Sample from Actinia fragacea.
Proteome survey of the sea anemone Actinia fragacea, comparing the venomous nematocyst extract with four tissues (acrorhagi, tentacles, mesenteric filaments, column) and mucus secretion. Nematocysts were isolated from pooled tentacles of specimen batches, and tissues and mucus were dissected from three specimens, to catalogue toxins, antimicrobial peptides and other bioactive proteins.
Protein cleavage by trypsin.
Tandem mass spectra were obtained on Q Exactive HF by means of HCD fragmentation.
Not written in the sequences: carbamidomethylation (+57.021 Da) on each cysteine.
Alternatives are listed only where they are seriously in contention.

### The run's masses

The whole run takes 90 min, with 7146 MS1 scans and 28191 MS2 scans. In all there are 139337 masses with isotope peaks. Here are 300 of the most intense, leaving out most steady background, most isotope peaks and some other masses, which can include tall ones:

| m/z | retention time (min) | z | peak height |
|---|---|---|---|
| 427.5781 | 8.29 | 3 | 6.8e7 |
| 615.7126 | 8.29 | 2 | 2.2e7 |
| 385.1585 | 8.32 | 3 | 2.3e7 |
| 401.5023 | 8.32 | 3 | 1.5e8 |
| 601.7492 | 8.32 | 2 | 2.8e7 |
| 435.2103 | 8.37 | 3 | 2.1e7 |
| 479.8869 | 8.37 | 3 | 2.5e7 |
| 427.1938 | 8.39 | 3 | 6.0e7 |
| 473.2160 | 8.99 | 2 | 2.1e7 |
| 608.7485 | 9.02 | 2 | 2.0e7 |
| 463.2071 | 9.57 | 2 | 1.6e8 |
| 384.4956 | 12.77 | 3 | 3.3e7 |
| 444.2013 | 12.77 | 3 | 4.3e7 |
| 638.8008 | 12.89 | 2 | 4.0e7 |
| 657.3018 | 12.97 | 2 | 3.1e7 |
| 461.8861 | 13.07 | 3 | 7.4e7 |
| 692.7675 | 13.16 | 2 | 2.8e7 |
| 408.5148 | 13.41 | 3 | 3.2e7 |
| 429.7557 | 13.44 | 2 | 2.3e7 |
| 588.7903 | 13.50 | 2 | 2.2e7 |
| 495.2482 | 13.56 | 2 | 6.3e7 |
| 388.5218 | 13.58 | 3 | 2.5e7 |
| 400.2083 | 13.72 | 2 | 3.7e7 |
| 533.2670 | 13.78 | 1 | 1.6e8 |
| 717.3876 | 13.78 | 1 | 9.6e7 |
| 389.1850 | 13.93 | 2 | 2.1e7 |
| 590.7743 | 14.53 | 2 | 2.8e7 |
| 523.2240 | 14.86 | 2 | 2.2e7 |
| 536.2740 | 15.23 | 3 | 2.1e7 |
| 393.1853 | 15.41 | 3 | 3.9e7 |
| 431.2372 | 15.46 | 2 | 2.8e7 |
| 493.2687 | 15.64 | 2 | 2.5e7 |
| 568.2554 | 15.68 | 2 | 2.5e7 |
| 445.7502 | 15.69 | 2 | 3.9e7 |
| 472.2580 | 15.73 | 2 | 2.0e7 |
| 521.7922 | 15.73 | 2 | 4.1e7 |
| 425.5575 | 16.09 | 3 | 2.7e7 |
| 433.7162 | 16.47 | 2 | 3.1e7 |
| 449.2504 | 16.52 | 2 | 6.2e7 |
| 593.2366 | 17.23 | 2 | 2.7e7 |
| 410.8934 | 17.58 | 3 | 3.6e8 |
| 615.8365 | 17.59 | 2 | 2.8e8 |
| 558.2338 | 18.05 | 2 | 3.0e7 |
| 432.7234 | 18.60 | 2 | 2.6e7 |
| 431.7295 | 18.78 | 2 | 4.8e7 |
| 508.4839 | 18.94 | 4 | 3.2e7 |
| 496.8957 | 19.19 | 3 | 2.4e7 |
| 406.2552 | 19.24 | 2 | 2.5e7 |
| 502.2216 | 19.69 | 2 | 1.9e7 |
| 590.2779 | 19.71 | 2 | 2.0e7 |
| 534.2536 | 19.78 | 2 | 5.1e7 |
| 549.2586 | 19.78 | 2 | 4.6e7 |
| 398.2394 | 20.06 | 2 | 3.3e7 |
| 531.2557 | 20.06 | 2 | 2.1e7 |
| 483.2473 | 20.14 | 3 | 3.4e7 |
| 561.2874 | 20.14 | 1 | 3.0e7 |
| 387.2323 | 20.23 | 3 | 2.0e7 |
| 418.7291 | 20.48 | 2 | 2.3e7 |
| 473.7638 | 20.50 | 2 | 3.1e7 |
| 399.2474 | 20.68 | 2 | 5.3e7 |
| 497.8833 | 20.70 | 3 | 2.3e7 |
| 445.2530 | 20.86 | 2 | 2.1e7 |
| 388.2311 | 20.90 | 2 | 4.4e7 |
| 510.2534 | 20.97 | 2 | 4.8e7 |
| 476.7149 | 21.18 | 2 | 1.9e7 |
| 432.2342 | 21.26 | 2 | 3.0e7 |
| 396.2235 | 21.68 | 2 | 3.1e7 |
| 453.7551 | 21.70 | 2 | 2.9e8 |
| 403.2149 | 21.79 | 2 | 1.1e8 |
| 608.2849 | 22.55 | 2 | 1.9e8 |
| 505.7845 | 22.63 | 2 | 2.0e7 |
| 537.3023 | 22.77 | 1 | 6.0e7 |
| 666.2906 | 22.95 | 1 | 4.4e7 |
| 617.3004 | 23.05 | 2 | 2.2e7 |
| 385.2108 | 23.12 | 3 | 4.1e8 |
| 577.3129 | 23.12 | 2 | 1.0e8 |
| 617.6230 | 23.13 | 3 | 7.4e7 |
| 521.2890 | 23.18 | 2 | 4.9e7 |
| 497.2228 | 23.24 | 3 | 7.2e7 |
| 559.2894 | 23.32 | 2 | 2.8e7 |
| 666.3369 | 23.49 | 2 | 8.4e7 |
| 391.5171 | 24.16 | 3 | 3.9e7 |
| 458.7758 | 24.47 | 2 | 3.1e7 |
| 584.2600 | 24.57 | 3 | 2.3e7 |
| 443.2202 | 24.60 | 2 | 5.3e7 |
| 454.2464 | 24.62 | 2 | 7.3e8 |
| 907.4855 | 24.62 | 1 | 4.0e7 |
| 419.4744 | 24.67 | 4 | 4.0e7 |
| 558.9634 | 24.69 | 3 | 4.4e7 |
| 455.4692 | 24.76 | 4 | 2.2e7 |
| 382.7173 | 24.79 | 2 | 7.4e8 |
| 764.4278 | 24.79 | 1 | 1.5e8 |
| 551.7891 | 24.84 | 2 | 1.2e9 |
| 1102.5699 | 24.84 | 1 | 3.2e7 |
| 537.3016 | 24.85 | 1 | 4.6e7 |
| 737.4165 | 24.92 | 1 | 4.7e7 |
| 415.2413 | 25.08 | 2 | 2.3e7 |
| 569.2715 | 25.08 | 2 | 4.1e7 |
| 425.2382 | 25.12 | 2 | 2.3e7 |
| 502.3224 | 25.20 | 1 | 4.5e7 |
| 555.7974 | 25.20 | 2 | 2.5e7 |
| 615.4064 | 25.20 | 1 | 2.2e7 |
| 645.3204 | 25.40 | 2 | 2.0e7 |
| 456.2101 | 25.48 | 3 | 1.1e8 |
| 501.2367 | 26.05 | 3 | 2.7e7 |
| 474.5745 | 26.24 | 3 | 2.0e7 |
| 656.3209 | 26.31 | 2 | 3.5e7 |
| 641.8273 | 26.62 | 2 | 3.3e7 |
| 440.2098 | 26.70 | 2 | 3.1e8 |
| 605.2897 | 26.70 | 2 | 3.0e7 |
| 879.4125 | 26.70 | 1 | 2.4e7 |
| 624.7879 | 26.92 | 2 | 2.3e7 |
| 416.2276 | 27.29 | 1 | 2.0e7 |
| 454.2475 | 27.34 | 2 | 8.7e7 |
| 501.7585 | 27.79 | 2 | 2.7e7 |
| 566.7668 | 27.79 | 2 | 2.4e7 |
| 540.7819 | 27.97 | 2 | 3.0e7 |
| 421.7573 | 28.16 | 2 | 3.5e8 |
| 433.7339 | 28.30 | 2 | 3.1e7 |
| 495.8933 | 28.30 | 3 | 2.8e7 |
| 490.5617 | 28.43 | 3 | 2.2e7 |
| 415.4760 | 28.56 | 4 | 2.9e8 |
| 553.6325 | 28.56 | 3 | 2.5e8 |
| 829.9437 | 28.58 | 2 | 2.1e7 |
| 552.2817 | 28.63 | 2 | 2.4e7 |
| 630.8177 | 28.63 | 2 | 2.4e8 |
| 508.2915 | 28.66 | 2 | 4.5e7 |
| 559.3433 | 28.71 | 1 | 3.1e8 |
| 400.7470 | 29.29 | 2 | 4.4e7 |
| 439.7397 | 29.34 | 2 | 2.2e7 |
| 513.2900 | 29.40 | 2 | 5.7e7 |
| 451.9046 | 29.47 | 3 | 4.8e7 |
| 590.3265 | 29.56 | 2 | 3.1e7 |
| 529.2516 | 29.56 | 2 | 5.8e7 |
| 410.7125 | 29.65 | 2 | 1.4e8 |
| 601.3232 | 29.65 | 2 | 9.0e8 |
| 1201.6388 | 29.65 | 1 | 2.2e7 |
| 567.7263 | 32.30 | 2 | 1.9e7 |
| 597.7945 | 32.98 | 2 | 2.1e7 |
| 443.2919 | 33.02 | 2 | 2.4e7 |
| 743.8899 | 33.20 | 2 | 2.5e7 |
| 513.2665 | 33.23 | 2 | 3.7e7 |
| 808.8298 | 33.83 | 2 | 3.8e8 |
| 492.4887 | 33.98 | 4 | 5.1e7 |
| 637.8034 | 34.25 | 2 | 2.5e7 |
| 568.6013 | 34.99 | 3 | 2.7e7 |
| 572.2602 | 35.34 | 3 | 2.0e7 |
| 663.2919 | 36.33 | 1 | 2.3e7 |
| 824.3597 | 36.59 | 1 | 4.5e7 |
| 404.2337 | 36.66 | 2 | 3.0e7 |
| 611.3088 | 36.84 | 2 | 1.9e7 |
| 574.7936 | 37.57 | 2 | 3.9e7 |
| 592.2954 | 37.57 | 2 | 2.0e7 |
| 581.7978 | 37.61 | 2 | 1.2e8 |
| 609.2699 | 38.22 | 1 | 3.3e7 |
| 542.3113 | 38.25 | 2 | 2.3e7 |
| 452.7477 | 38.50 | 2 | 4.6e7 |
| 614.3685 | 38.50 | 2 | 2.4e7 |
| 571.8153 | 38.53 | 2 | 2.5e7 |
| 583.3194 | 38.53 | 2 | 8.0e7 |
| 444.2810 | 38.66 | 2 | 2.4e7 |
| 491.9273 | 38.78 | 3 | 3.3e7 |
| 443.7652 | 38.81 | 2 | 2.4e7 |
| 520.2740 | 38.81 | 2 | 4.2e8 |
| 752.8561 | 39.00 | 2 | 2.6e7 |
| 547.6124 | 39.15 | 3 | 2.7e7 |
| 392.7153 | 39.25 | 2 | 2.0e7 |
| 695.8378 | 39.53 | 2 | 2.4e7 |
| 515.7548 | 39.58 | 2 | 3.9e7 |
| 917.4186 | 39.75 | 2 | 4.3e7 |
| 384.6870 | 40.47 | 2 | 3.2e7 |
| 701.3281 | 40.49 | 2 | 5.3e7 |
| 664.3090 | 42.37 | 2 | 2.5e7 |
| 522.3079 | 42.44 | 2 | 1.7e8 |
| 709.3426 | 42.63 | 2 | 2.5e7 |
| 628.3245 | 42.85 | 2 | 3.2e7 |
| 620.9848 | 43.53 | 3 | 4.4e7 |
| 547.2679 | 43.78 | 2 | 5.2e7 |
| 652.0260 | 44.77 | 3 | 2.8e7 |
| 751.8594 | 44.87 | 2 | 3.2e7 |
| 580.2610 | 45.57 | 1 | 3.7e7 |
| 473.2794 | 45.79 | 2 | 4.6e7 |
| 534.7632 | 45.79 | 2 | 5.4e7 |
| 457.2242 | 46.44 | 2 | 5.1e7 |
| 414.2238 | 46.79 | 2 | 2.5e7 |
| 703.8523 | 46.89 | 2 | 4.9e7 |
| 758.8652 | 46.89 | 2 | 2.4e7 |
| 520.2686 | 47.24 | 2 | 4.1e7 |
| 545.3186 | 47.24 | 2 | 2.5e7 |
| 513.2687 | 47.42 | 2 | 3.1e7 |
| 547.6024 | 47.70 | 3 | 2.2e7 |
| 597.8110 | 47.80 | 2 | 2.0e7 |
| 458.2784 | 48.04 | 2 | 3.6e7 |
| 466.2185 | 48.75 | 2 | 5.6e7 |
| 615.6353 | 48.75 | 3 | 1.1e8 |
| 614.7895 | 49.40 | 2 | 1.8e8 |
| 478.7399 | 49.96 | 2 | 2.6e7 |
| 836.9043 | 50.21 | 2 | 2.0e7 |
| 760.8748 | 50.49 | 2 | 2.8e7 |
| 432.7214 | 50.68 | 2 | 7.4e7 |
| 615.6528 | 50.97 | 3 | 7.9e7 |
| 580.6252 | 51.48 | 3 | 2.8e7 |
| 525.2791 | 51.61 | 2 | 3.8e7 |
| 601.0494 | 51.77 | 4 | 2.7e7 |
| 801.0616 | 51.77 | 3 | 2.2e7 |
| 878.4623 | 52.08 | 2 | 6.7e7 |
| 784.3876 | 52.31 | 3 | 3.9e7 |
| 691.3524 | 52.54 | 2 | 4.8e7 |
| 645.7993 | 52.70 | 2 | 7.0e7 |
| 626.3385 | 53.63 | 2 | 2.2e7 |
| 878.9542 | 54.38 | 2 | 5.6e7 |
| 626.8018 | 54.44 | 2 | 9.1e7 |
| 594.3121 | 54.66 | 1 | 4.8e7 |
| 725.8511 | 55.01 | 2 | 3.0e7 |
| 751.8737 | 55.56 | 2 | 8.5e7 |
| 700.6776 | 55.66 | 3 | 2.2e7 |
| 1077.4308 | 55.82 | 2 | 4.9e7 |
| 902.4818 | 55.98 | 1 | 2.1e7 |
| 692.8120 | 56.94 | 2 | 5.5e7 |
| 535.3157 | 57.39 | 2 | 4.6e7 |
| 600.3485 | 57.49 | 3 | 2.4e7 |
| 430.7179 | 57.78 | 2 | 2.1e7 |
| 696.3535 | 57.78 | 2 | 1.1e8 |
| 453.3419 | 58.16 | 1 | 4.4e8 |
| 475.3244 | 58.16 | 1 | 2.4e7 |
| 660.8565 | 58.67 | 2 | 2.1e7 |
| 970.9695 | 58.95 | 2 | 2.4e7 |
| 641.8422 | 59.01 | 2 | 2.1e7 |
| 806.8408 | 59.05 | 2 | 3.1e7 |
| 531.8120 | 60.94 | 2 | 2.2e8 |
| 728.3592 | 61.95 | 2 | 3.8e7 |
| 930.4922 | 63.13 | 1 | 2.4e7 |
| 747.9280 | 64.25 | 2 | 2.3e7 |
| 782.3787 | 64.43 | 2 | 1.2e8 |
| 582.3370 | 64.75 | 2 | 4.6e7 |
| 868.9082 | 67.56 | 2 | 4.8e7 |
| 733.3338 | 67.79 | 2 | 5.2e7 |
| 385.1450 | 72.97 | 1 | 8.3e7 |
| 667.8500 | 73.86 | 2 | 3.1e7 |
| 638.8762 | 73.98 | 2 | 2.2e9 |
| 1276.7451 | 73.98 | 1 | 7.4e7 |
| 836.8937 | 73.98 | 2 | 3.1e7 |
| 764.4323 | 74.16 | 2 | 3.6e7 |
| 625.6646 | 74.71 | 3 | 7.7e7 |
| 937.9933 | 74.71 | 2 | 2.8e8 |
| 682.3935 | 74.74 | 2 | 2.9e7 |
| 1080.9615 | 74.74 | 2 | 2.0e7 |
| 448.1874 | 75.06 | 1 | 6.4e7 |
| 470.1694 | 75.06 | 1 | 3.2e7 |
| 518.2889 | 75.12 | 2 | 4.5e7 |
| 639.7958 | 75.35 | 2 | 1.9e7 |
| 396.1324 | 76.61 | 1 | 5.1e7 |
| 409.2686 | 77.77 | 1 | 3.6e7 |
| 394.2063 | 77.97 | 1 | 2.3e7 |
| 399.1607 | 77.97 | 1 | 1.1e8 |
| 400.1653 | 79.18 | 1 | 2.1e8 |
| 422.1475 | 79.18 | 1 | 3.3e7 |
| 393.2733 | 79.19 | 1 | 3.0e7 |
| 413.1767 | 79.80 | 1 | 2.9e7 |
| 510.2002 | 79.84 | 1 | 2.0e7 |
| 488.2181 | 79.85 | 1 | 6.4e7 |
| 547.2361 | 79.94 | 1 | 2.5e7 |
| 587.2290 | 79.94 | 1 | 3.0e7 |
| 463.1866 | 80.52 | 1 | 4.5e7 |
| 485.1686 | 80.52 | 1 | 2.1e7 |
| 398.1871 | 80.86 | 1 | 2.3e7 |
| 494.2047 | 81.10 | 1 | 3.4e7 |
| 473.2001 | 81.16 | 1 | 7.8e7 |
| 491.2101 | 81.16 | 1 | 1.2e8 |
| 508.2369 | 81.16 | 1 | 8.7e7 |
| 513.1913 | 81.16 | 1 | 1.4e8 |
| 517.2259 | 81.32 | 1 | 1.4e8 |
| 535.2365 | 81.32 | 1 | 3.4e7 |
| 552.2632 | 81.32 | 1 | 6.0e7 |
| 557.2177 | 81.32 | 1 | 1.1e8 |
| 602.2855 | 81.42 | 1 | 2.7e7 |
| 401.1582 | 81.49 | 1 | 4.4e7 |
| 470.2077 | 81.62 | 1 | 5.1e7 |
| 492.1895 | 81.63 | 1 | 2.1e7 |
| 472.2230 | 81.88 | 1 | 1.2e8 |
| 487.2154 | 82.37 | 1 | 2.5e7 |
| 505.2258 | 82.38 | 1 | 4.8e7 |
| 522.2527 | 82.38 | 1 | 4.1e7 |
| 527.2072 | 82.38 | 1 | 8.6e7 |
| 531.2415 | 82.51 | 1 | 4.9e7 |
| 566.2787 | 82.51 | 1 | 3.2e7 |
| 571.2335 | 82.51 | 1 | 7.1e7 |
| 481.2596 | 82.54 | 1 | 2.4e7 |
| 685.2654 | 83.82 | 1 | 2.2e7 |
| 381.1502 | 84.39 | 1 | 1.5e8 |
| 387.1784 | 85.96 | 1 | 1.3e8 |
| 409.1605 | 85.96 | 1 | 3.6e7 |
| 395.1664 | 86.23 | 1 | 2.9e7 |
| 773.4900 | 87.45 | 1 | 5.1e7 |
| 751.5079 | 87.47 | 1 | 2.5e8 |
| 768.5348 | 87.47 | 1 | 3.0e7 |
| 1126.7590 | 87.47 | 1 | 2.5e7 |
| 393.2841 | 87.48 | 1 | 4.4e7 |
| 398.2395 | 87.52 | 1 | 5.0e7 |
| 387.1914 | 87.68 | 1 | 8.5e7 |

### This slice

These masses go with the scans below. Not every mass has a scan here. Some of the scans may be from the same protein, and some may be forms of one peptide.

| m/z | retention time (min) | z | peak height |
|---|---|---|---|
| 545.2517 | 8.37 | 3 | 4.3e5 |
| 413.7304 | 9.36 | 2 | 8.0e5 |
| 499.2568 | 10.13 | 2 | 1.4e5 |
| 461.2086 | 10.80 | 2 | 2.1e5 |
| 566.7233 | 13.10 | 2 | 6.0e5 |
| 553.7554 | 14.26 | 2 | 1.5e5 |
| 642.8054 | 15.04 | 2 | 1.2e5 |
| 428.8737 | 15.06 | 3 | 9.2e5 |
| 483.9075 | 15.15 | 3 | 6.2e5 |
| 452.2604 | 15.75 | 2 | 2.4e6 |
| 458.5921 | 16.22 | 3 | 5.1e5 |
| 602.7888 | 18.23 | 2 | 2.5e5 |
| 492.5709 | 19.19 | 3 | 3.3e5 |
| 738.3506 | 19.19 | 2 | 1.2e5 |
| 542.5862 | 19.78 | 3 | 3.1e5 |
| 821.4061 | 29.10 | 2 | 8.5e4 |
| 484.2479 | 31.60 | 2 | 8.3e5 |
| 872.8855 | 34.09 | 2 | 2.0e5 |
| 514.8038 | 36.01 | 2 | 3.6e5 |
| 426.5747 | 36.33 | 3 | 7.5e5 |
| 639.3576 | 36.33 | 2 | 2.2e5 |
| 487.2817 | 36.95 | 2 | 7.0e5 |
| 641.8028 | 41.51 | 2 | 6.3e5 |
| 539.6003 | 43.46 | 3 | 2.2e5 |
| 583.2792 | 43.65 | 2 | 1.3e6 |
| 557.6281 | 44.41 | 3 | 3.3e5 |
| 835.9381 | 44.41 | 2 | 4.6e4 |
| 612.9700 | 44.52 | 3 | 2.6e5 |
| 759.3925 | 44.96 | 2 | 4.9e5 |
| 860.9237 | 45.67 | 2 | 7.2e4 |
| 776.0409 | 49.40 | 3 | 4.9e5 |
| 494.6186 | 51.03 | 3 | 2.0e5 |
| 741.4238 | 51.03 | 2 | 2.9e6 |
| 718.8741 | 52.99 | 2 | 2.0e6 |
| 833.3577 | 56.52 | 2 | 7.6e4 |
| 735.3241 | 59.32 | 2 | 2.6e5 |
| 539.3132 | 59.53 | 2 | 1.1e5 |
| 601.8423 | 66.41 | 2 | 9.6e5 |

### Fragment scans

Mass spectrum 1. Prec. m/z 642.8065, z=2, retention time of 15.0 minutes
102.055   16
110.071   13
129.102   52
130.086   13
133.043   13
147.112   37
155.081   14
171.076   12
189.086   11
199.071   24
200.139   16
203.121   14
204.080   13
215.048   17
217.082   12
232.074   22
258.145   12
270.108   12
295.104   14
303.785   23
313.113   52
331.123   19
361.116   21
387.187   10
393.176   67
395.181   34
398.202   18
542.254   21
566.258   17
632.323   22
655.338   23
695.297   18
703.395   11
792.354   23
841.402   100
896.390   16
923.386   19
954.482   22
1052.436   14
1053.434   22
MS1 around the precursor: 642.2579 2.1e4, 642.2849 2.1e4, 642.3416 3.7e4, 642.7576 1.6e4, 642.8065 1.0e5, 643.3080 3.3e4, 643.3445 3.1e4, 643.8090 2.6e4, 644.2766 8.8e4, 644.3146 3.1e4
ID: ESNIGELHEEK (0.99)
Identified fragments: 102.06 (a1), 110.07 (imm. H), 129.10 (y1-H2O), 130.09 (y1-NH3), 147.11 (y1), 189.09 (a2), 199.07 (b2-H2O), 217.08 (b2), 258.15 (y2-H2O), 313.11 (b3-H2O), 331.12 (b3), 387.19 (y3-H2O), 542.25 (y4), 655.34 (y5), 841.40 (y7), 954.48 (y8)
Further peaks fit a co-eluting peptide: ACEMCGPETTK (2+, m/z 642.26): 232.07 (b2), 361.12 (b3), 632.32 (y6), 792.35 (y7), 923.39 (y8), 1052.44 (y9)

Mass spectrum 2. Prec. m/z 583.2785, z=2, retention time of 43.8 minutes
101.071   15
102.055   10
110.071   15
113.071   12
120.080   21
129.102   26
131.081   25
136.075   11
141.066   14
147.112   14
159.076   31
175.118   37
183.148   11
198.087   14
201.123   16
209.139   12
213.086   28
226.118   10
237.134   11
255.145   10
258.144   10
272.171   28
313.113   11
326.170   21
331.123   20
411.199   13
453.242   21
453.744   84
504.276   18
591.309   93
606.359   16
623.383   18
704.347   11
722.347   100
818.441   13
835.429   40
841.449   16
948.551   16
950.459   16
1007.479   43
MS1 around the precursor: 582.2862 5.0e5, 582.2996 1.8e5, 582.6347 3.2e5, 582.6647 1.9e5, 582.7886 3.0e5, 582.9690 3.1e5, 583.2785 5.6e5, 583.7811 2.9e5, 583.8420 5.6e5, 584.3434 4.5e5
ID: GTGDLMSSLER (0.99)
Identified fragments: 102.06 (imm. E), 131.08 (a2), 141.07 (b2-H2O), 159.08 (b2), 175.12 (y1), 198.09 (b3-H2O), 201.12 (int SL), 313.11 (b4-H2O), 331.12 (b4), 504.28 (y4), 591.31 (y5), 722.35 (y6), 835.43 (y7), 950.46 (y8), 1007.48 (y9)

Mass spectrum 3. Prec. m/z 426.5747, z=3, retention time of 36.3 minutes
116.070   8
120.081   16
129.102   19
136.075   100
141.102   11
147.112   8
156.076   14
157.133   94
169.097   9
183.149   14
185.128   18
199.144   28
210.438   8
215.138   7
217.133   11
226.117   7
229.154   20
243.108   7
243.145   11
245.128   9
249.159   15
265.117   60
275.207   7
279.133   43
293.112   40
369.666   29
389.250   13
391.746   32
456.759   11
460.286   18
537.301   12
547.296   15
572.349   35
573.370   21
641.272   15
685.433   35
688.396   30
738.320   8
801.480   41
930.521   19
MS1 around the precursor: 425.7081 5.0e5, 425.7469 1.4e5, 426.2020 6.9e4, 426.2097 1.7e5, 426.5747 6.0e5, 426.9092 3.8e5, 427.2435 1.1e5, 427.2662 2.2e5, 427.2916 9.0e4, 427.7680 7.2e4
ID: ALYELDLANKK (0.99)
Identified fragments: 129.10 (y1-H2O), 136.08 (imm. Y), 147.11 (y1), 157.13 (a2), 185.13 (b2), 243.15 (int NK), 265.12 (int YE-CO), 275.21 (y2), 293.11 (int YE), 389.25 (y3), 456.76 (y8-H2O(2+)), 460.29 (y4), 547.30 (y9(2+)), 573.37 (y5), 688.40 (y6), 801.48 (y7), 930.52 (y8)

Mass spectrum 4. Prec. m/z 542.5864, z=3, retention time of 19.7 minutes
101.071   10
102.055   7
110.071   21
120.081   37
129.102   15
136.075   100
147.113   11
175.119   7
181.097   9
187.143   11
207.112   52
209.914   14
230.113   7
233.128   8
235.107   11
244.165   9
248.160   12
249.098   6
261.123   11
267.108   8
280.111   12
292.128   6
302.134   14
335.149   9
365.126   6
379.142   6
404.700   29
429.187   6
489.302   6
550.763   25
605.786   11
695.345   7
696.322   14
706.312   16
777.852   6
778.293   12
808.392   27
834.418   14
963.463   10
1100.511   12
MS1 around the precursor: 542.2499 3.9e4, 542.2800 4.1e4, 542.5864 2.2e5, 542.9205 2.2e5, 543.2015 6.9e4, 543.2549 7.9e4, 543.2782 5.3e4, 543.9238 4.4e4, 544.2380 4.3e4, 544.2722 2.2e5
ID: AYYQHESEELQTK (0.99)
Identified fragments: 101.07 (imm. Q), 102.06 (imm. E), 110.07 (imm. H), 129.10 (y1-H2O), 136.08 (imm. Y), 147.11 (y1), 207.11 (a2), 230.11 (int QT), 235.11 (b2), 248.16 (y2), 249.10 (int HE-H2O), 267.11 (int HE), 292.13 (int YQ), 429.19 (int YQH), 489.30 (y4), 550.76 (y9(2+)), 605.79 (y10-H2O(2+)), 696.32 (y11(2+)), 777.85 (y12(2+)), 834.42 (y7), 963.46 (y8), 1100.51 (y9)

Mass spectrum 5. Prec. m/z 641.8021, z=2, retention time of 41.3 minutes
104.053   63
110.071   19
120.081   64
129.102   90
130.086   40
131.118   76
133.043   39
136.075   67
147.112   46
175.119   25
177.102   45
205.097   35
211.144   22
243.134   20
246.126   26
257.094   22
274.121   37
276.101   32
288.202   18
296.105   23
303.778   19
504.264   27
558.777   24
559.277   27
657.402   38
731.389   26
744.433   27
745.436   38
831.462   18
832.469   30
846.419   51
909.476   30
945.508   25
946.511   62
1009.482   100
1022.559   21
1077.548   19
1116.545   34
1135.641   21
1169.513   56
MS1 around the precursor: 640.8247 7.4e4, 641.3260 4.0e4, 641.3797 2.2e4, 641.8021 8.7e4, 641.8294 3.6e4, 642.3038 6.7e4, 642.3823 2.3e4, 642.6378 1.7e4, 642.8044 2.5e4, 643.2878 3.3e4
ID: ICYDNIDLEK (0.99)
Identified fragments: 129.10 (y1-H2O), 130.09 (y1-NH3), 133.04 (imm. C(cam)), 136.08 (imm. Y), 147.11 (y1), 246.13 (a2), 274.12 (b2), 504.26 (y4), 731.39 (y6), 846.42 (y7), 1009.48 (y8), 1169.51 (y9)

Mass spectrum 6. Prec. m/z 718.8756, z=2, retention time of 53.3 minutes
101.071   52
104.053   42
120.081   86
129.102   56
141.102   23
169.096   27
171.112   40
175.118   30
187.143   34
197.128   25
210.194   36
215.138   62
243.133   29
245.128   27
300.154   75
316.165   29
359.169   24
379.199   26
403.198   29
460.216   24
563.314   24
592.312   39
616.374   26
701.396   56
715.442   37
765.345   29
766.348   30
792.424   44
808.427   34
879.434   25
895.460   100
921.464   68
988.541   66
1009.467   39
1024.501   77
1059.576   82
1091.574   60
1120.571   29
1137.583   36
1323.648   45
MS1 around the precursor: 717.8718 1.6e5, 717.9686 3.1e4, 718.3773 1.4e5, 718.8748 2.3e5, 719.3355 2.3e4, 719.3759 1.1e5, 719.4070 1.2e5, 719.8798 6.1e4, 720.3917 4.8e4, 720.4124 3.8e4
ID: IGELESSFQSALR (0.90)
Identified fragments: 101.07 (imm. Q), 120.08 (imm. F), 171.11 (b2), 175.12 (y1), 300.15 (b3), 808.43 (y7), 895.46 (y8), 1024.50 (y9), 1137.58 (y10), 1323.65 (y12)

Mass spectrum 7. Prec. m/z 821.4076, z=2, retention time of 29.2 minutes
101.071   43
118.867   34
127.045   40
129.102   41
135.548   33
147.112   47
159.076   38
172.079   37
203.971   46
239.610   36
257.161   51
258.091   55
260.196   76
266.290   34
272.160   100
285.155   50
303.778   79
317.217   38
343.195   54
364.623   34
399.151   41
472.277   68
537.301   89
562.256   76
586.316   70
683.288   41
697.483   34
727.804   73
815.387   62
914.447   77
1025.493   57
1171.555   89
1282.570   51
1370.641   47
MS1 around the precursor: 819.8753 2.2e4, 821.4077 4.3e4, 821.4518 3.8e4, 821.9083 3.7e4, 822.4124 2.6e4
ID: SALAQEQVNDNPDIK (0.99)
Identified fragments: 101.07 (imm. Q), 129.10 (y1-H2O), 147.11 (y1), 159.08 (b2), 260.20 (y2), 272.16 (b3), 343.20 (b4), 472.28 (y4), 586.32 (y5), 815.39 (y7), 914.45 (y8), 1025.49 (y9-NH3), 1171.56 (y10), 1282.57 (y11-NH3), 1370.64 (y12)

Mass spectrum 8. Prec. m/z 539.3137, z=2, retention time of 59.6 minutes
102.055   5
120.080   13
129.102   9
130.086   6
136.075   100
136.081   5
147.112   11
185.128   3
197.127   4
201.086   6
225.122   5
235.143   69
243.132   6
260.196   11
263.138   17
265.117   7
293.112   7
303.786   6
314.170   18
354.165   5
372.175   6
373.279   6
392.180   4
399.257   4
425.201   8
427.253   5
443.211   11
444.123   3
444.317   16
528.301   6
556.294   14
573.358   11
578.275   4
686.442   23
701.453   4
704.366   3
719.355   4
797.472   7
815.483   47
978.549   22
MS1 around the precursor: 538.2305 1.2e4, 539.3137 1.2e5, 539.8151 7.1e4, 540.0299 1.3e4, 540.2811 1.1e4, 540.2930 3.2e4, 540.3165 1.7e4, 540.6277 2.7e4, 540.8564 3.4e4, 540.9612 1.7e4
ID: VYELEALLK (0.99)
Identified fragments: 102.06 (imm. E), 129.10 (y1-H2O), 130.09 (y1-NH3), 136.08 (imm. Y), 147.11 (y1), 185.13 (int AL), 201.09 (int EA), 225.12 (int EL-H2O), 235.14 (a2), 243.13 (int EL), 260.20 (y2), 263.14 (b2), 265.12 (int YE-CO), 293.11 (int YE), 314.17 (int LEA), 354.17 (int ELE-H2O), 372.18 (int ELE), 373.28 (y3), 392.18 (b3), 427.25 (int LEAL), 443.21 (int ELEA), 444.32 (y4), 573.36 (y5), 686.44 (y6), 797.47 (y7-H2O), 815.48 (y7), 978.55 (y8)

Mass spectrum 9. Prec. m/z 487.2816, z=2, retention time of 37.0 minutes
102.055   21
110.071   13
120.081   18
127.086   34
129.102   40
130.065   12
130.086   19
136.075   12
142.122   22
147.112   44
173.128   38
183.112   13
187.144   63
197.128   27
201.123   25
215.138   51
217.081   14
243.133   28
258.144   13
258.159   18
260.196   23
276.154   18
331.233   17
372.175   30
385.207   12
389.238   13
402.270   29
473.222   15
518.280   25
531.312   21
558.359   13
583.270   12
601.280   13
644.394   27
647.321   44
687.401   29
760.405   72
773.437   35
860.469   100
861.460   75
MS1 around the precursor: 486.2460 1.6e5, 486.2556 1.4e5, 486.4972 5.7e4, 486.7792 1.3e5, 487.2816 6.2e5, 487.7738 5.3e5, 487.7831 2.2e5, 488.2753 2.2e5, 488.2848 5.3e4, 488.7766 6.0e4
ID: ISELEAALK (0.99)
Identified fragments: 102.06 (imm. E), 129.10 (y1-H2O), 130.09 (y1-NH3), 147.11 (y1), 173.13 (a2), 183.11 (b2-H2O), 201.12 (b2), 260.20 (y2), 331.23 (y3), 372.18 (int ELE), 385.21 (int LEAA), 402.27 (y4), 531.31 (y5), 644.39 (y6), 773.44 (y7), 860.47 (y8)

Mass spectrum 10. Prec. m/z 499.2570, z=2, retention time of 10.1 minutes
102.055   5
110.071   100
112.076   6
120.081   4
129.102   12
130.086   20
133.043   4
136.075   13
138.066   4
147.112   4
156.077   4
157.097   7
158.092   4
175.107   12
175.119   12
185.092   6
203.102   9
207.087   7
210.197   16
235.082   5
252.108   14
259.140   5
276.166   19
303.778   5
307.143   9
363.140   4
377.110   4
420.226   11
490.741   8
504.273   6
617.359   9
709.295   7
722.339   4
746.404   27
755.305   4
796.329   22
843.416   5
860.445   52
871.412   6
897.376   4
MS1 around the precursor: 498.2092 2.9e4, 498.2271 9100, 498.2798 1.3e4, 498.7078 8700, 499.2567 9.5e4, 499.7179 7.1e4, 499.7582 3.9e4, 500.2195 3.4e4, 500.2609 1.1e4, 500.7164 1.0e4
ID: HNELVETR (0.99)
Identified fragments: 102.06 (imm. E), 110.07 (imm. H), 158.09 (y1-NH3), 175.12 (y1), 235.08 (b2-NH3), 252.11 (b2), 259.14 (y2-NH3), 276.17 (y2), 363.14 (b3-H2O), 490.74 (p-NH3(2+)), 504.27 (y4), 617.36 (y5), 722.34 (b6), 746.40 (y6), 843.42 (y7-NH3), 860.45 (y7)

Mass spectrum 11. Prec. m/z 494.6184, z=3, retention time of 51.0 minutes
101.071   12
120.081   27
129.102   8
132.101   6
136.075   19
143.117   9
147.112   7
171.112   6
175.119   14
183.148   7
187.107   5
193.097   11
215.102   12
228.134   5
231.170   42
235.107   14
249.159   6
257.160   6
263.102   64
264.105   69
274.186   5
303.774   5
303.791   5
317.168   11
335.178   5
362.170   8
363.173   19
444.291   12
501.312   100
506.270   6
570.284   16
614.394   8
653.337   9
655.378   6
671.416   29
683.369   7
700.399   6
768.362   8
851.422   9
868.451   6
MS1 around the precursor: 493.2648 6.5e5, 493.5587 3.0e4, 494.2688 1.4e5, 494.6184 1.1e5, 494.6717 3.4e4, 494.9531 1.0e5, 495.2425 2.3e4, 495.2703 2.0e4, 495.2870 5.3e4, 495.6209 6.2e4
ID: LPSNTGLQGIGGIVR (0.99)
Identified fragments: 101.07 (imm. Q), 175.12 (y1), 183.15 (a2), 228.13 (int GIG), 257.16 (y2-NH3), 274.19 (y2), 444.29 (y4), 501.31 (y5), 570.28 (b6), 614.39 (y6), 655.38 (a7), 671.42 (y7), 683.37 (b7), 851.42 (b9-NH3), 868.45 (b9)

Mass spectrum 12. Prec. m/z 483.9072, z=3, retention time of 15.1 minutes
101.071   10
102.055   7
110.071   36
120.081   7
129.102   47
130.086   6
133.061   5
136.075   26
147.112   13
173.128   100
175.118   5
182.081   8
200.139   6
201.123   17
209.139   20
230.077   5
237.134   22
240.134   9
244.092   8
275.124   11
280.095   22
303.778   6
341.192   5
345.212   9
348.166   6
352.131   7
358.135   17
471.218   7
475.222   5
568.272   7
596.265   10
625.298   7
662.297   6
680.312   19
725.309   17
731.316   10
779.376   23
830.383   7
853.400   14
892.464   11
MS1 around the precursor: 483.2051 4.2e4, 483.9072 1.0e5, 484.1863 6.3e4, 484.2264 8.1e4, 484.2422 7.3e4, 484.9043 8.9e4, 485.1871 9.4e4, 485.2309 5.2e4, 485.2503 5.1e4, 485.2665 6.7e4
ID: SLNDQLVDSHGHK (0.99)
Identified fragments: 101.07 (imm. Q), 110.07 (imm. H), 129.10 (y1-H2O), 130.09 (y1-NH3), 147.11 (y1), 173.13 (a2), 201.12 (b2), 230.08 (int ND), 244.09 (int DQ), 341.19 (y3), 358.14 (int NDQ), 471.22 (int LNDQ), 568.27 (y10(2+)), 625.30 (y11(2+)), 662.30 (y6-H2O), 680.31 (y6), 779.38 (y7), 892.46 (y8)

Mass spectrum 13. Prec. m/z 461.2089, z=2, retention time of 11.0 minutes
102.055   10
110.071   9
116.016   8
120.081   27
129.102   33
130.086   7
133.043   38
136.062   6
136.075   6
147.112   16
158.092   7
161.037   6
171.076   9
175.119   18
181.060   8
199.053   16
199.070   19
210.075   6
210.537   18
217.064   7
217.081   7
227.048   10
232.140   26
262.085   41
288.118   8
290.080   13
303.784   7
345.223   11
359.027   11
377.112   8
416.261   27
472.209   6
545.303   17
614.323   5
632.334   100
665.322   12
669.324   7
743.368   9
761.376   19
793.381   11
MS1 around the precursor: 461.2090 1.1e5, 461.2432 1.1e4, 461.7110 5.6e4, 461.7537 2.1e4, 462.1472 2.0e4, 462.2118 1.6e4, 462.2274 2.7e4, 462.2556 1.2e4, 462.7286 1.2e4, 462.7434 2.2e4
ID: CESEAIGR (0.99)
Identified fragments: 102.06 (imm. E), 133.04 (a1), 158.09 (y1-NH3), 175.12 (y1), 199.07 (int ES-H2O), 217.08 (int ES), 232.14 (y2), 262.09 (a2), 288.12 (int SEA), 290.08 (b2), 345.22 (y3), 377.11 (b3), 416.26 (y4), 545.30 (y5), 614.32 (y6-H2O), 632.33 (y6), 743.37 (y7-H2O), 761.38 (y7)

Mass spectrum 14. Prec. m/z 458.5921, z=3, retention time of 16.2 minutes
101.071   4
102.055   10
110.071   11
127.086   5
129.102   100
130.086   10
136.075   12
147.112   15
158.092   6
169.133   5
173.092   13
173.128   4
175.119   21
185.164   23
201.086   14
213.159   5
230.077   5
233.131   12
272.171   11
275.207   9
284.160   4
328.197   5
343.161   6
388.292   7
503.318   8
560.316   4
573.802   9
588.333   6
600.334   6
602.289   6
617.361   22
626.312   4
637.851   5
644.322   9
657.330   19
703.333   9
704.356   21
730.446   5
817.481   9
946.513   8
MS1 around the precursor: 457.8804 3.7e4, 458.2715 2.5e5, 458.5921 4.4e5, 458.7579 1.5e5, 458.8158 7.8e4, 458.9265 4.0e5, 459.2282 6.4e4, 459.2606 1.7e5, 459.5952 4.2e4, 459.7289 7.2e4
ID: VKAEESLNDLKK (0.99)
Identified fragments: 102.06 (imm. E), 129.10 (y1-H2O), 130.09 (y1-NH3), 147.11 (y1), 275.21 (y2), 343.16 (int LND), 388.29 (y3), 503.32 (y4), 573.80 (y10(2+)), 600.33 (y5-NH3), 617.36 (y5), 626.31 (b6-H2O), 637.85 (y11(2+)), 644.32 (b6), 730.45 (y6), 817.48 (y7), 946.51 (y8)

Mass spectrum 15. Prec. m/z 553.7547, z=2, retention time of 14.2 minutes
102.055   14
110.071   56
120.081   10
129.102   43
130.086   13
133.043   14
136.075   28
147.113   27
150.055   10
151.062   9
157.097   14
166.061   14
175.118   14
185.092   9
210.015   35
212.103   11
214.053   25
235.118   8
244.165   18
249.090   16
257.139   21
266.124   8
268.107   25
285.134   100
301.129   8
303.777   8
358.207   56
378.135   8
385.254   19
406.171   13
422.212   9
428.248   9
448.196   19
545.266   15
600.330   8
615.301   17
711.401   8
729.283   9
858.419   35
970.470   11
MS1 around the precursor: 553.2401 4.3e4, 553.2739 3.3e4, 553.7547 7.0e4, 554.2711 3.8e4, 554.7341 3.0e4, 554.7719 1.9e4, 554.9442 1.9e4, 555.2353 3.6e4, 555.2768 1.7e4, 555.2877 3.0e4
ID: M[+15.9949]TEENLEPK (0.85)
Identified fragments: 102.06 (imm. E), 129.10 (y1-H2O), 130.09 (y1-NH3), 147.11 (y1), 185.09 (b2-CH4SO), 244.17 (y2), 249.09 (b2), 378.14 (b3), 600.33 (y5), 858.42 (y7)

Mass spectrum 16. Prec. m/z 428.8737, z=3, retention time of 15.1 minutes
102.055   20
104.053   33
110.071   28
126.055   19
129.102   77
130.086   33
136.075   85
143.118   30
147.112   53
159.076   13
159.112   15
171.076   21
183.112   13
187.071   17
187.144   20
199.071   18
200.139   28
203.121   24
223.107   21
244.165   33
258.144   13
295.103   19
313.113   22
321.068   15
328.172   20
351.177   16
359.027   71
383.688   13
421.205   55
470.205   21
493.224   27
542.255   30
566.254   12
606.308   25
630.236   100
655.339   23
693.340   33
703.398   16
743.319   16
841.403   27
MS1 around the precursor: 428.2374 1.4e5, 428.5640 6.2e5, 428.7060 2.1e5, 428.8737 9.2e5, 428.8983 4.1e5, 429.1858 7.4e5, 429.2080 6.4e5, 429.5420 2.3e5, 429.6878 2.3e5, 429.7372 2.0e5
Same neutral mass as scan 1, in a different charge state and at about the same time. Recurring here: scan 1's y1, y4, y5 and y7.
ID: ESNIGELHEEK (0.90)
Identified fragments: 102.06 (a1), 110.07 (imm. H), 129.10 (y1-H2O), 130.09 (y1-NH3), 147.11 (y1), 199.07 (b2-H2O), 258.14 (y2-H2O), 313.11 (b3-H2O), 328.17 (y5(2+)), 383.69 (y6-H2O(2+)), 421.21 (y7(2+)), 542.26 (y4), 655.34 (y5), 841.40 (y7)

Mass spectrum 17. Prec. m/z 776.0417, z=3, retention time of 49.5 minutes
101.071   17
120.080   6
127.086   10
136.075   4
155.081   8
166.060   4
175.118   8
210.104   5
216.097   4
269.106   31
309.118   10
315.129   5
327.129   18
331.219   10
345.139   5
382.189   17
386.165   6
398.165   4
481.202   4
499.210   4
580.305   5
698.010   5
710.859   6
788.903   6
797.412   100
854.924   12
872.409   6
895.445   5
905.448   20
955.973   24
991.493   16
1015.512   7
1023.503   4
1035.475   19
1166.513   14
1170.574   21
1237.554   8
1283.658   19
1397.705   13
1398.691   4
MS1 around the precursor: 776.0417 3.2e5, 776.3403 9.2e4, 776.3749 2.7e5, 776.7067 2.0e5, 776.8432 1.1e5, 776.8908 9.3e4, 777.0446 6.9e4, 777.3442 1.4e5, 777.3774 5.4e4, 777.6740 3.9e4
ID: ESQATTDPSSSTTLIFDVDRR (0.90)
Identified fragments: 101.07 (imm. Q), 120.08 (imm. F), 175.12 (y1), 216.10 (int SQ), 327.13 (b3-H2O), 331.22 (y2), 345.14 (b3), 398.17 (b4-H2O), 499.21 (b5-H2O), 788.90 (y14-NH3(2+)), 797.41 (y14(2+)), 854.92 (y15(2+)), 905.45 (y16(2+)), 955.97 (y17(2+)), 991.49 (y18(2+))

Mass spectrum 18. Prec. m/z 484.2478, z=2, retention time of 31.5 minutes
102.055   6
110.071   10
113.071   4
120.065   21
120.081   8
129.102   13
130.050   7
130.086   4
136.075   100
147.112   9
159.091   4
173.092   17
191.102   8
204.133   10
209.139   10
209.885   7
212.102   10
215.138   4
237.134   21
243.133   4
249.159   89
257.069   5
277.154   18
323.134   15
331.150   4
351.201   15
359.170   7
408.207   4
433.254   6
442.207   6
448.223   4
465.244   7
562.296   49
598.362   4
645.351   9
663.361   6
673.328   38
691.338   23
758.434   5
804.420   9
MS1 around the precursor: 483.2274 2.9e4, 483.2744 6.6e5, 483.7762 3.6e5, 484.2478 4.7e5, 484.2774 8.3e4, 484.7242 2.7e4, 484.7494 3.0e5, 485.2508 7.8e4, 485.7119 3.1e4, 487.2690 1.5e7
ID: YIEPNFGK (0.99)
Identified fragments: 102.06 (imm. E), 120.08 (imm. F), 129.10 (y1-H2O), 130.09 (y1-NH3), 136.08 (imm. Y), 147.11 (y1), 204.13 (y2), 212.10 (int PN), 215.14 (int IE-CO), 243.13 (int IE), 249.16 (a2), 277.15 (b2), 351.20 (y3), 359.17 (int PNF), 465.24 (y4), 562.30 (y5), 673.33 (y6-H2O), 691.34 (y6), 804.42 (y7)

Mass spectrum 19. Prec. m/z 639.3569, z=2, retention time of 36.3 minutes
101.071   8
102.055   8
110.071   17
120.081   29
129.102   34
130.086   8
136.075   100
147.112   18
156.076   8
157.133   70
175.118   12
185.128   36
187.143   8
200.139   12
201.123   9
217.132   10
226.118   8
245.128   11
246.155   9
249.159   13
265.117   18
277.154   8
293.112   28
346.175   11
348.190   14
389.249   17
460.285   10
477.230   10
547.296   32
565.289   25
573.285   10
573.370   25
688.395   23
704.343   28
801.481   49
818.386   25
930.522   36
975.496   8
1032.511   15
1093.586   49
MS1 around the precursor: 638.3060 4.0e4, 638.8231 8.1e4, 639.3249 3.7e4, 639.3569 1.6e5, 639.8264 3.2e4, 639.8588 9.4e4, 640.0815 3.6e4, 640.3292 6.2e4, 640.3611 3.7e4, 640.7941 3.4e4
The same neutral mass as scan 3, in a different charge state and at about the same time. The peaks in common include that scan's y1, y3, y4, y5, y6, y7, y8 and y9(2+).
ID: ALYELDLANKK (0.99)
Identified fragments: 102.06 (imm. E), 129.10 (y1-H2O), 130.09 (y1-NH3), 136.08 (imm. Y), 147.11 (y1), 157.13 (a2), 185.13 (b2), 249.16 (int LY-CO), 265.12 (int YE-CO), 277.15 (int LY), 293.11 (int YE), 348.19 (b3), 389.25 (y3), 460.29 (y4), 477.23 (b4), 547.30 (y9(2+)), 573.37 (y5), 688.40 (y6), 801.48 (y7), 930.52 (y8), 1093.59 (y9)

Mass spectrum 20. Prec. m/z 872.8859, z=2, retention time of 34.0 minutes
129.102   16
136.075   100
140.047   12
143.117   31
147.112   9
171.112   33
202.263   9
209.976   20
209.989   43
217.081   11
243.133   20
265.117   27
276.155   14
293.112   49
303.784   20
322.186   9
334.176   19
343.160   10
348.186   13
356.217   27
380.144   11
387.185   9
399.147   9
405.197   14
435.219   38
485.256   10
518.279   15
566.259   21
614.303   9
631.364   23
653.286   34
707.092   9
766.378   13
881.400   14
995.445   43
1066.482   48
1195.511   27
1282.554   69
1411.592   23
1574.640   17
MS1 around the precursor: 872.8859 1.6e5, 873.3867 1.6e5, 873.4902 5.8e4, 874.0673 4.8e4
ID: AVYESEANDLSMSSNK (0.99)
Identified fragments: 129.10 (y1-H2O), 136.08 (imm. Y), 143.12 (a2), 147.11 (y1), 171.11 (b2), 217.08 (int ES), 265.12 (int YE-CO), 293.11 (int YE), 334.18 (b3), 343.16 (int NDL), 348.19 (y3), 380.14 (int YES), 435.22 (y4), 566.26 (y5), 653.29 (y6), 766.38 (y7), 881.40 (y8), 995.45 (y9), 1066.48 (y10), 1195.51 (y11), 1282.55 (y12), 1411.59 (y13), 1574.64 (y14)

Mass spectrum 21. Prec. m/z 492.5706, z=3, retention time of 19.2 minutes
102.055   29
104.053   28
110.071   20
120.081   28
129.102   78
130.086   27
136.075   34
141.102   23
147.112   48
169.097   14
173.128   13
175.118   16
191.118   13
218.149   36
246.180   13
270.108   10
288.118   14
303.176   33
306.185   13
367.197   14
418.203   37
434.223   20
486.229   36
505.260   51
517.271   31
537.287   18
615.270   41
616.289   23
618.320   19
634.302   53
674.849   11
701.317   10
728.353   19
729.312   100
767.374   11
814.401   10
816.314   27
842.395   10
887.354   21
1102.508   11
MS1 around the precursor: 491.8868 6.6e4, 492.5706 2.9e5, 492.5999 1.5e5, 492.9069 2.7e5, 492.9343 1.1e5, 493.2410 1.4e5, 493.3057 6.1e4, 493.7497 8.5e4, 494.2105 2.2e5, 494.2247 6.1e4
ID: DRVDENIEASEAK (0.99)
Identified fragments: 102.06 (imm. E), 129.10 (y1-H2O), 130.09 (y1-NH3), 147.11 (y1), 218.15 (y2), 270.11 (int EAS-H2O), 288.12 (int EAS), 434.22 (y4), 486.23 (b4), 505.26 (y5), 615.27 (b5), 616.29 (y6-H2O), 634.30 (y6), 701.32 (a6), 729.31 (b6), 814.40 (a7), 842.40 (b7)

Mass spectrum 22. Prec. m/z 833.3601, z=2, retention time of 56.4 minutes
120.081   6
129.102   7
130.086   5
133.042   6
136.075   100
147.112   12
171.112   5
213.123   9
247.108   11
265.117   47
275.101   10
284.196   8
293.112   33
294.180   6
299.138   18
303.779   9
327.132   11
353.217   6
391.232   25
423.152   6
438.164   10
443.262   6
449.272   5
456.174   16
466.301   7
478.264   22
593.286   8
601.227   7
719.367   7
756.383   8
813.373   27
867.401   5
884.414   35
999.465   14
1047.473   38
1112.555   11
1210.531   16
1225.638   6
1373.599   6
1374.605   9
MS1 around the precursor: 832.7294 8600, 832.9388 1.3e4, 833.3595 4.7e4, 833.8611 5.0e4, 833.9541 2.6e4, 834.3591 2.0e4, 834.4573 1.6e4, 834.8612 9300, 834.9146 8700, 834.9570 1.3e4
ID: EYYYYAGYDSPFK (0.99)
Identified fragments: 120.08 (imm. F), 129.10 (y1-H2O), 130.09 (y1-NH3), 136.08 (imm. Y), 147.11 (y1), 265.12 (a2), 275.10 (b2-H2O), 293.11 (b2), 294.18 (y2), 299.14 (int YY-CO), 327.13 (int YY), 391.23 (y3), 423.15 (int GYDS), 438.16 (b3-H2O), 456.17 (b3), 478.26 (y4), 593.29 (y5), 601.23 (b4-H2O), 813.37 (y7), 884.41 (y8), 1047.47 (y9), 1210.53 (y10), 1373.60 (y11), 1374.61 (y11+i)

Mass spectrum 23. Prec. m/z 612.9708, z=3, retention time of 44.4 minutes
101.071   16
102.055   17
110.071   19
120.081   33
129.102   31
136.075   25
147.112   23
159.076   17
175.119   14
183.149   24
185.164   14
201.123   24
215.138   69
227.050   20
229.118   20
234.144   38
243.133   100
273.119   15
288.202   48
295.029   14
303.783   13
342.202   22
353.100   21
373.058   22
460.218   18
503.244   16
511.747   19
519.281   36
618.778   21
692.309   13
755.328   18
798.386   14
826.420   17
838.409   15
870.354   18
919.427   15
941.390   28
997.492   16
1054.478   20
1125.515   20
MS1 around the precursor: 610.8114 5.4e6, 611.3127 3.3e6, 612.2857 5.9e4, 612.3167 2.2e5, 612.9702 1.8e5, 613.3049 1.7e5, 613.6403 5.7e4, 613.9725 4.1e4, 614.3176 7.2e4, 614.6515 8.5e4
ID: IEVLEQALADHDGPDSK (0.99)
Identified fragments: 101.07 (imm. Q), 102.06 (imm. E), 110.07 (imm. H), 129.10 (y1-H2O), 147.11 (y1), 201.12 (int EV-CO), 215.14 (a2), 229.12 (int EV), 234.14 (y2), 243.13 (b2), 342.20 (b3), 503.24 (y5), 618.78 (y12-NH3(2+)), 755.33 (y7), 870.35 (y8), 941.39 (y9), 1054.48 (y10), 1125.52 (y11)

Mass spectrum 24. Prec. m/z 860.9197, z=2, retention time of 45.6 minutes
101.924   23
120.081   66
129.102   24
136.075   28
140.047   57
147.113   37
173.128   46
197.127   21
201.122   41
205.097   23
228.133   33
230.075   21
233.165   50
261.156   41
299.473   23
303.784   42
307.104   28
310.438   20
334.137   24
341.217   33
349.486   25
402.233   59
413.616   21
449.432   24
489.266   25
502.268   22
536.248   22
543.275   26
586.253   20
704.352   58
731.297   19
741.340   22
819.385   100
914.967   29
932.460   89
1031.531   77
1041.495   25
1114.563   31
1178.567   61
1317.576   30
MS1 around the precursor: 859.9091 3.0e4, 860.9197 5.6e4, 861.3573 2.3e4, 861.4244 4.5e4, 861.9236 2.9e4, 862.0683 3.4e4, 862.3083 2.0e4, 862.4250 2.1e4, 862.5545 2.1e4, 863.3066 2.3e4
ID: SLDNLM[+15.9949]VIN[+0.9840]GGTSPASK (0.99)
Identified fragments: 129.10 (y1-H2O), 147.11 (y1), 173.13 (a2), 201.12 (b2), 228.13 (int NL), 230.08 (int DN), 402.23 (y4), 489.27 (y5), 543.28 (b5), 704.35 (y8), 819.39 (y9), 932.46 (y10), 1031.53 (y11), 1114.56 (y12-CH4SO), 1178.57 (y12)

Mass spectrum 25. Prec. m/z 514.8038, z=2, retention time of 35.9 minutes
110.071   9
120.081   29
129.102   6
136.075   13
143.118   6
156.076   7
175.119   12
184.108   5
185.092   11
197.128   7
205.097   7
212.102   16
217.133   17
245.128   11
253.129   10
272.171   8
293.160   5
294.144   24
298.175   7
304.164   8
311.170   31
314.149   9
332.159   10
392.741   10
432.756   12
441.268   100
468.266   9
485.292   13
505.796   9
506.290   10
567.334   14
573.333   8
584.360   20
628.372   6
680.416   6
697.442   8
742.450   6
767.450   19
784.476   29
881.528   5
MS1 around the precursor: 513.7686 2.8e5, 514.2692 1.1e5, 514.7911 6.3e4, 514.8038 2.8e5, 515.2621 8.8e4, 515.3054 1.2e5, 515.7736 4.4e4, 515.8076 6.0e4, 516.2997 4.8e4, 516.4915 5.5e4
ID: APYLVGPRR (0.99)
Identified fragments: 136.08 (imm. Y), 175.12 (y1), 304.16 (a3), 314.15 (b3-H2O), 332.16 (b3), 468.27 (y4-NH3), 485.29 (y4), 505.80 (p-H2O(2+)), 506.29 (p-NH3(2+)), 567.33 (y5-NH3), 584.36 (y5), 680.42 (y6-NH3), 697.44 (y6)

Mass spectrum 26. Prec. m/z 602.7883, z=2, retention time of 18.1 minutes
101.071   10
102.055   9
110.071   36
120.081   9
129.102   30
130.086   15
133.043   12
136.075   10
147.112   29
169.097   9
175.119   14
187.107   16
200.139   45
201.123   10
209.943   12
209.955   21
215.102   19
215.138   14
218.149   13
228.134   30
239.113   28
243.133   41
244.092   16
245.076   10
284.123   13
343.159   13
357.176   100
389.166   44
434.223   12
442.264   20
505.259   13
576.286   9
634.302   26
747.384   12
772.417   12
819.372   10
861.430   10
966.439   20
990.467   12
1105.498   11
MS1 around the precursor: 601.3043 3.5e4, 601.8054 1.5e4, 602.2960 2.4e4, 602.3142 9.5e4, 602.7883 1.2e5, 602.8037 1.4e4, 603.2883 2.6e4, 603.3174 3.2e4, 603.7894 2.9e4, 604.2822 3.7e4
Relative to scan 21, this peptide measures about 271.13 Da lighter. Recurring here: scan 21's y1, y2, y4, y5 and y6. Shifted by that mass: that scan's b4 to 215.10 (b2 here).
ID: VDENIEASEAK (0.99)
Identified fragments: 102.06 (imm. E), 129.10 (y1-H2O), 130.09 (y1-NH3), 147.11 (y1), 187.11 (a2), 200.14 (y2-H2O), 201.12 (y2-NH3), 215.10 (b2), 218.15 (y2), 357.18 (int ENI), 434.22 (y4), 505.26 (y5), 634.30 (y6), 747.38 (y7), 861.43 (y8), 990.47 (y9), 1105.50 (y10)

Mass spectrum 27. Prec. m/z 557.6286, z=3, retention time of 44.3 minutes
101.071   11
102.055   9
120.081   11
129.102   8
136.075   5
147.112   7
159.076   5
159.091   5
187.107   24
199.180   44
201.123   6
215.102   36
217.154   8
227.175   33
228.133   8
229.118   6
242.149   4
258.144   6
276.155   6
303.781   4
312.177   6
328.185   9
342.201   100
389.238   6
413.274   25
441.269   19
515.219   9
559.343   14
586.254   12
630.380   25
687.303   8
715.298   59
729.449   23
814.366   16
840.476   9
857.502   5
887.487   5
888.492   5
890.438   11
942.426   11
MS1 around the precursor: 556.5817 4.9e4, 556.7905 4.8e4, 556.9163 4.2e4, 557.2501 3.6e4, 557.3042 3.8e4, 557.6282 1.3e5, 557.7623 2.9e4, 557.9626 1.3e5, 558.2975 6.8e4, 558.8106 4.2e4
ID: ERNDAEVQVAGLLEK (0.99)
Identified fragments: 101.07 (imm. Q), 102.06 (a1), 129.10 (y1-H2O), 147.11 (y1), 228.13 (int VAG), 242.15 (int AGL), 258.14 (y2-H2O), 276.16 (y2), 389.24 (y3), 515.22 (b4), 559.34 (y5), 586.25 (b5), 630.38 (y6), 687.30 (a6), 715.30 (b6), 729.45 (y7), 814.37 (b7), 840.48 (y8-NH3), 857.50 (y8), 942.43 (b8)

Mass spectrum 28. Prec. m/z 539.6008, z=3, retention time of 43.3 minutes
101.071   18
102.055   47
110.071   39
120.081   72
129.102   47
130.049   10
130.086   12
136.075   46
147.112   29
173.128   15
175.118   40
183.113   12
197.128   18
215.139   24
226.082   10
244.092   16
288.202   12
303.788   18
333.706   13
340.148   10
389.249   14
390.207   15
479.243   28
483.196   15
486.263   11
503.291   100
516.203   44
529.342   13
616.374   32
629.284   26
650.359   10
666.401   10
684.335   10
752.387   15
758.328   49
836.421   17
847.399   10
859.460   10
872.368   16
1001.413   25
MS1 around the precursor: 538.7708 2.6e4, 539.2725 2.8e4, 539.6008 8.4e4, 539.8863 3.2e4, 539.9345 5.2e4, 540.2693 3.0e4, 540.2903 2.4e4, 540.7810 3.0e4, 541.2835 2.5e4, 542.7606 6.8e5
ID: ERDDLENEINTLR (0.99)
Identified fragments: 102.06 (a1), 175.12 (y1), 197.13 (int TL-H2O), 215.14 (int TL), 226.08 (int EN-H2O), 244.09 (int EN), 288.20 (y2), 389.25 (y3), 486.26 (y4-NH3), 503.29 (y4), 516.20 (b4), 616.37 (y5), 629.28 (b5), 758.33 (b6), 859.46 (y7), 872.37 (b7), 1001.41 (b8)

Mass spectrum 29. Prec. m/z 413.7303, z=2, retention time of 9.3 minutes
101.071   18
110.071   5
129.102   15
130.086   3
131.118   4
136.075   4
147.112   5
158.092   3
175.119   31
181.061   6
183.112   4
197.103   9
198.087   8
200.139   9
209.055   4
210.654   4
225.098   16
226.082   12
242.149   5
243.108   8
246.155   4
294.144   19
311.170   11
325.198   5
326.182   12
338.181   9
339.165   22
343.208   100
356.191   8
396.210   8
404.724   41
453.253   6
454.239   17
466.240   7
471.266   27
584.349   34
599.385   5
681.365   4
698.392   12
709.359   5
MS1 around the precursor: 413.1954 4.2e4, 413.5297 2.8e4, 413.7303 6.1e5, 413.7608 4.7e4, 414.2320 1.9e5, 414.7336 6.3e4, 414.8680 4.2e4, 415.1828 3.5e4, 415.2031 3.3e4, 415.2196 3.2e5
ID: QNLQPAR (0.99)
Identified fragments: 101.07 (a1), 158.09 (y1-NH3), 175.12 (y1), 225.10 (b2-H2O), 226.08 (b2-NH3), 242.15 (int LQ), 243.11 (b2), 246.16 (y2), 325.20 (y3-H2O), 326.18 (y3-NH3), 338.18 (b3-H2O), 339.17 (b3-NH3), 343.21 (y3), 356.19 (b3), 404.72 (p-H2O(2+)), 453.25 (y4-H2O), 454.24 (y4-NH3), 466.24 (b4-H2O), 471.27 (y4), 584.35 (y5), 681.37 (y6-NH3), 698.39 (y6)

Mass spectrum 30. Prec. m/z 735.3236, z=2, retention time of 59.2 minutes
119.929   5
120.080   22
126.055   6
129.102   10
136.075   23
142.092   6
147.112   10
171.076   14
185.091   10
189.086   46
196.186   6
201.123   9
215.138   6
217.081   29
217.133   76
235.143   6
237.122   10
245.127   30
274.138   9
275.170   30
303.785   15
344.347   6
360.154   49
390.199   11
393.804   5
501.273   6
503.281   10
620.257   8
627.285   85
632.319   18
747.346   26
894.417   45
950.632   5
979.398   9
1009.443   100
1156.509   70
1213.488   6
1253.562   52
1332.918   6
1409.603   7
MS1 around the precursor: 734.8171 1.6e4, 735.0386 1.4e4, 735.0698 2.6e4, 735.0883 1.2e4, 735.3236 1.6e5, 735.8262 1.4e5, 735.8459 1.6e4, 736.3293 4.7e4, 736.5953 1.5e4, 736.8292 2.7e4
ID: SEPFDFDELDGAK (0.99)
Identified fragments: 120.08 (imm. F), 129.10 (y1-H2O), 147.11 (y1), 189.09 (a2), 201.12 (y2-NH3), 217.08 (b2), 217.13 (int PF-CO), 245.13 (int PF), 275.17 (y3), 360.15 (int PFD), 390.20 (y4), 503.28 (y5), 627.29 (y11(2+)), 632.32 (y6), 747.35 (y7), 894.42 (y8), 1009.44 (y9), 1156.51 (y10), 1253.56 (y11)

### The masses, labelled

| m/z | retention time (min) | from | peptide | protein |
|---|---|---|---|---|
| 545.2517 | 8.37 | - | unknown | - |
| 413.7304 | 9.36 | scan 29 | QNLQPAR | Phosphatidylinositol-binding clathrin assembly protein LAP-like (A0A6P8HNZ9) |
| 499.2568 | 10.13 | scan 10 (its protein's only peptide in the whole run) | HNELVETR | Band 4.1-like protein 1 isoform X1 (A0A6P8IC53) (rests on one peptide) |
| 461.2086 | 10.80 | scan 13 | CESEAIGR | Metalloendopeptidase (A0A6P8HTK3) |
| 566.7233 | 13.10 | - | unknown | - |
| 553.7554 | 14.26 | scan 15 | M[+15.9949]TEENLEPK | Major antigen-like (A0A6P8IMP2) |
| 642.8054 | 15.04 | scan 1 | ESNIGELHEEK | Major antigen-like (A0A6P8IMP2) |
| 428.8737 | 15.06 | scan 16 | ESNIGELHEEK | Major antigen-like (A0A6P8IMP2) |
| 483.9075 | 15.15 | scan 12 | SLNDQLVDSHGHK | Major antigen-like (A0A6P8IMP2) |
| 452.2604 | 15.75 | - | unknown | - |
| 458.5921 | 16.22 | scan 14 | VKAEESLNDLKK | Major antigen-like (A0A6P8IMP2) |
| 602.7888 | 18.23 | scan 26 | VDENIEASEAK | Major antigen-like (A0A6P8IMP2) |
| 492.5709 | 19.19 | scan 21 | DRVDENIEASEAK | Major antigen-like (A0A6P8IMP2) |
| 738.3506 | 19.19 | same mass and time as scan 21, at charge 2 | DRVDENIEASEAK | Major antigen-like (A0A6P8IMP2) |
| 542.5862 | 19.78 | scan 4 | AYYQHESEELQTK | Major antigen-like (A0A6P8IMP2) |
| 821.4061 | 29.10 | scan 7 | SALAQEQVNDNPDIK | Aldehyde dehydrogenase, mitochondrial-like (A0A6P8H691) |
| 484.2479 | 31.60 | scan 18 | YIEPNFGK | Metalloendopeptidase (A0A6P8HTK3) |
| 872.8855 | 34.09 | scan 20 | AVYESEANDLSMSSNK | Major antigen-like (A0A6P8IMP2) |
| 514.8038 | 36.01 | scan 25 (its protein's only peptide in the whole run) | APYLVGPRR | Uncharacterized protein LOC116301855 (A0A6P8IJF6) (rests on one peptide) |
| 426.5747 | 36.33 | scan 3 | ALYELDLANKK | Major antigen-like (A0A6P8IMP2) |
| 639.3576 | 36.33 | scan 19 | ALYELDLANKK | Major antigen-like (A0A6P8IMP2) |
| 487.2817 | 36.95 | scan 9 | ISELEAALK | Major antigen-like (A0A6P8IMP2) |
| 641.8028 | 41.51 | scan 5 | ICYDNIDLEK | Metalloendopeptidase (A0A6P8HTK3) |
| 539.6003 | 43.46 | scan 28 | ERDDLENEINTLR | Major antigen-like (A0A6P8IMP2) |
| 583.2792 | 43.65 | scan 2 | GTGDLMSSLER | Phosphatidylinositol-binding clathrin assembly protein LAP-like (A0A6P8HNZ9) |
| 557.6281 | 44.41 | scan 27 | ERNDAEVQVAGLLEK | Major antigen-like (A0A6P8IMP2) |
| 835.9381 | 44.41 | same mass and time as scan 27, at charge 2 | ERNDAEVQVAGLLEK | Major antigen-like (A0A6P8IMP2) |
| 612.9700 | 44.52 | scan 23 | IEVLEQALADHDGPDSK | Major antigen-like (A0A6P8IMP2) |
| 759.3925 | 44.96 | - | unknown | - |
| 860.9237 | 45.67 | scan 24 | SLDNLM[+15.9949]VIN[+0.9840]GGTSPASK | Phosphatidylinositol-binding clathrin assembly protein LAP-like (A0A6P8HNZ9) |
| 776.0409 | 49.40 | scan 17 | ESQATTDPSSSTTLIFDVDRR | Major antigen-like (A0A6P8IMP2) |
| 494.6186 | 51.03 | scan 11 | LPSNTGLQGIGGIVR | Neurotrypsin-like (A0A6P8H497) |
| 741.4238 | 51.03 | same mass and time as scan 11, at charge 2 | LPSNTGLQGIGGIVR | Neurotrypsin-like (A0A6P8H497) |
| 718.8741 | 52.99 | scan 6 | IGELESSFQSALR | Major antigen-like (A0A6P8IMP2) |
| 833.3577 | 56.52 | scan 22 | EYYYYAGYDSPFK | Ubiquinone biosynthesis monooxygenase COQ6, mitochondrial-like (A0A6P8HBQ5) |
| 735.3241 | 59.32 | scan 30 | SEPFDFDELDGAK | Major antigen-like (A0A6P8IMP2) |
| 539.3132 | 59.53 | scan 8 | VYELEALLK | Major antigen-like (A0A6P8IMP2) |
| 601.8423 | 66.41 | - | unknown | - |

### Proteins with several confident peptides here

- Scans 1, 3, 4, 6, 8, 9, 12, 14, 15, 16, 17, 19, 20, 21, 23, 26, 27, 28 and 30: 17 peptides of Major antigen-like (LOC116302483, A0A6P8IMP2, Actinia tenebrosa). These scans cover residues 1-9, 701-716, 811-825, 1105-1117, 1232-1240, 1605-1617, 2064-2076, 2190-2206, 2217-2225, 2314-2326, 2409-2421, 2453-2464, 2483-2493, 2775-2785, 2836-2856 and 2950-2962 of its 3012 residues.
- Scans 2, 24 and 29: 3 peptides of Phosphatidylinositol-binding clathrin assembly protein LAP-like (LOC116291322, A0A6P8HNZ9, Actinia tenebrosa). These scans cover residues 509-519, 523-539 and 562-568 of its 642 residues.
- Scans 5, 13 and 18: 3 peptides of Metalloendopeptidase (LOC116292807, A0A6P8HTK3, Actinia tenebrosa). These scans cover residues 110-117, 164-173 and 175-182 of its 259 residues.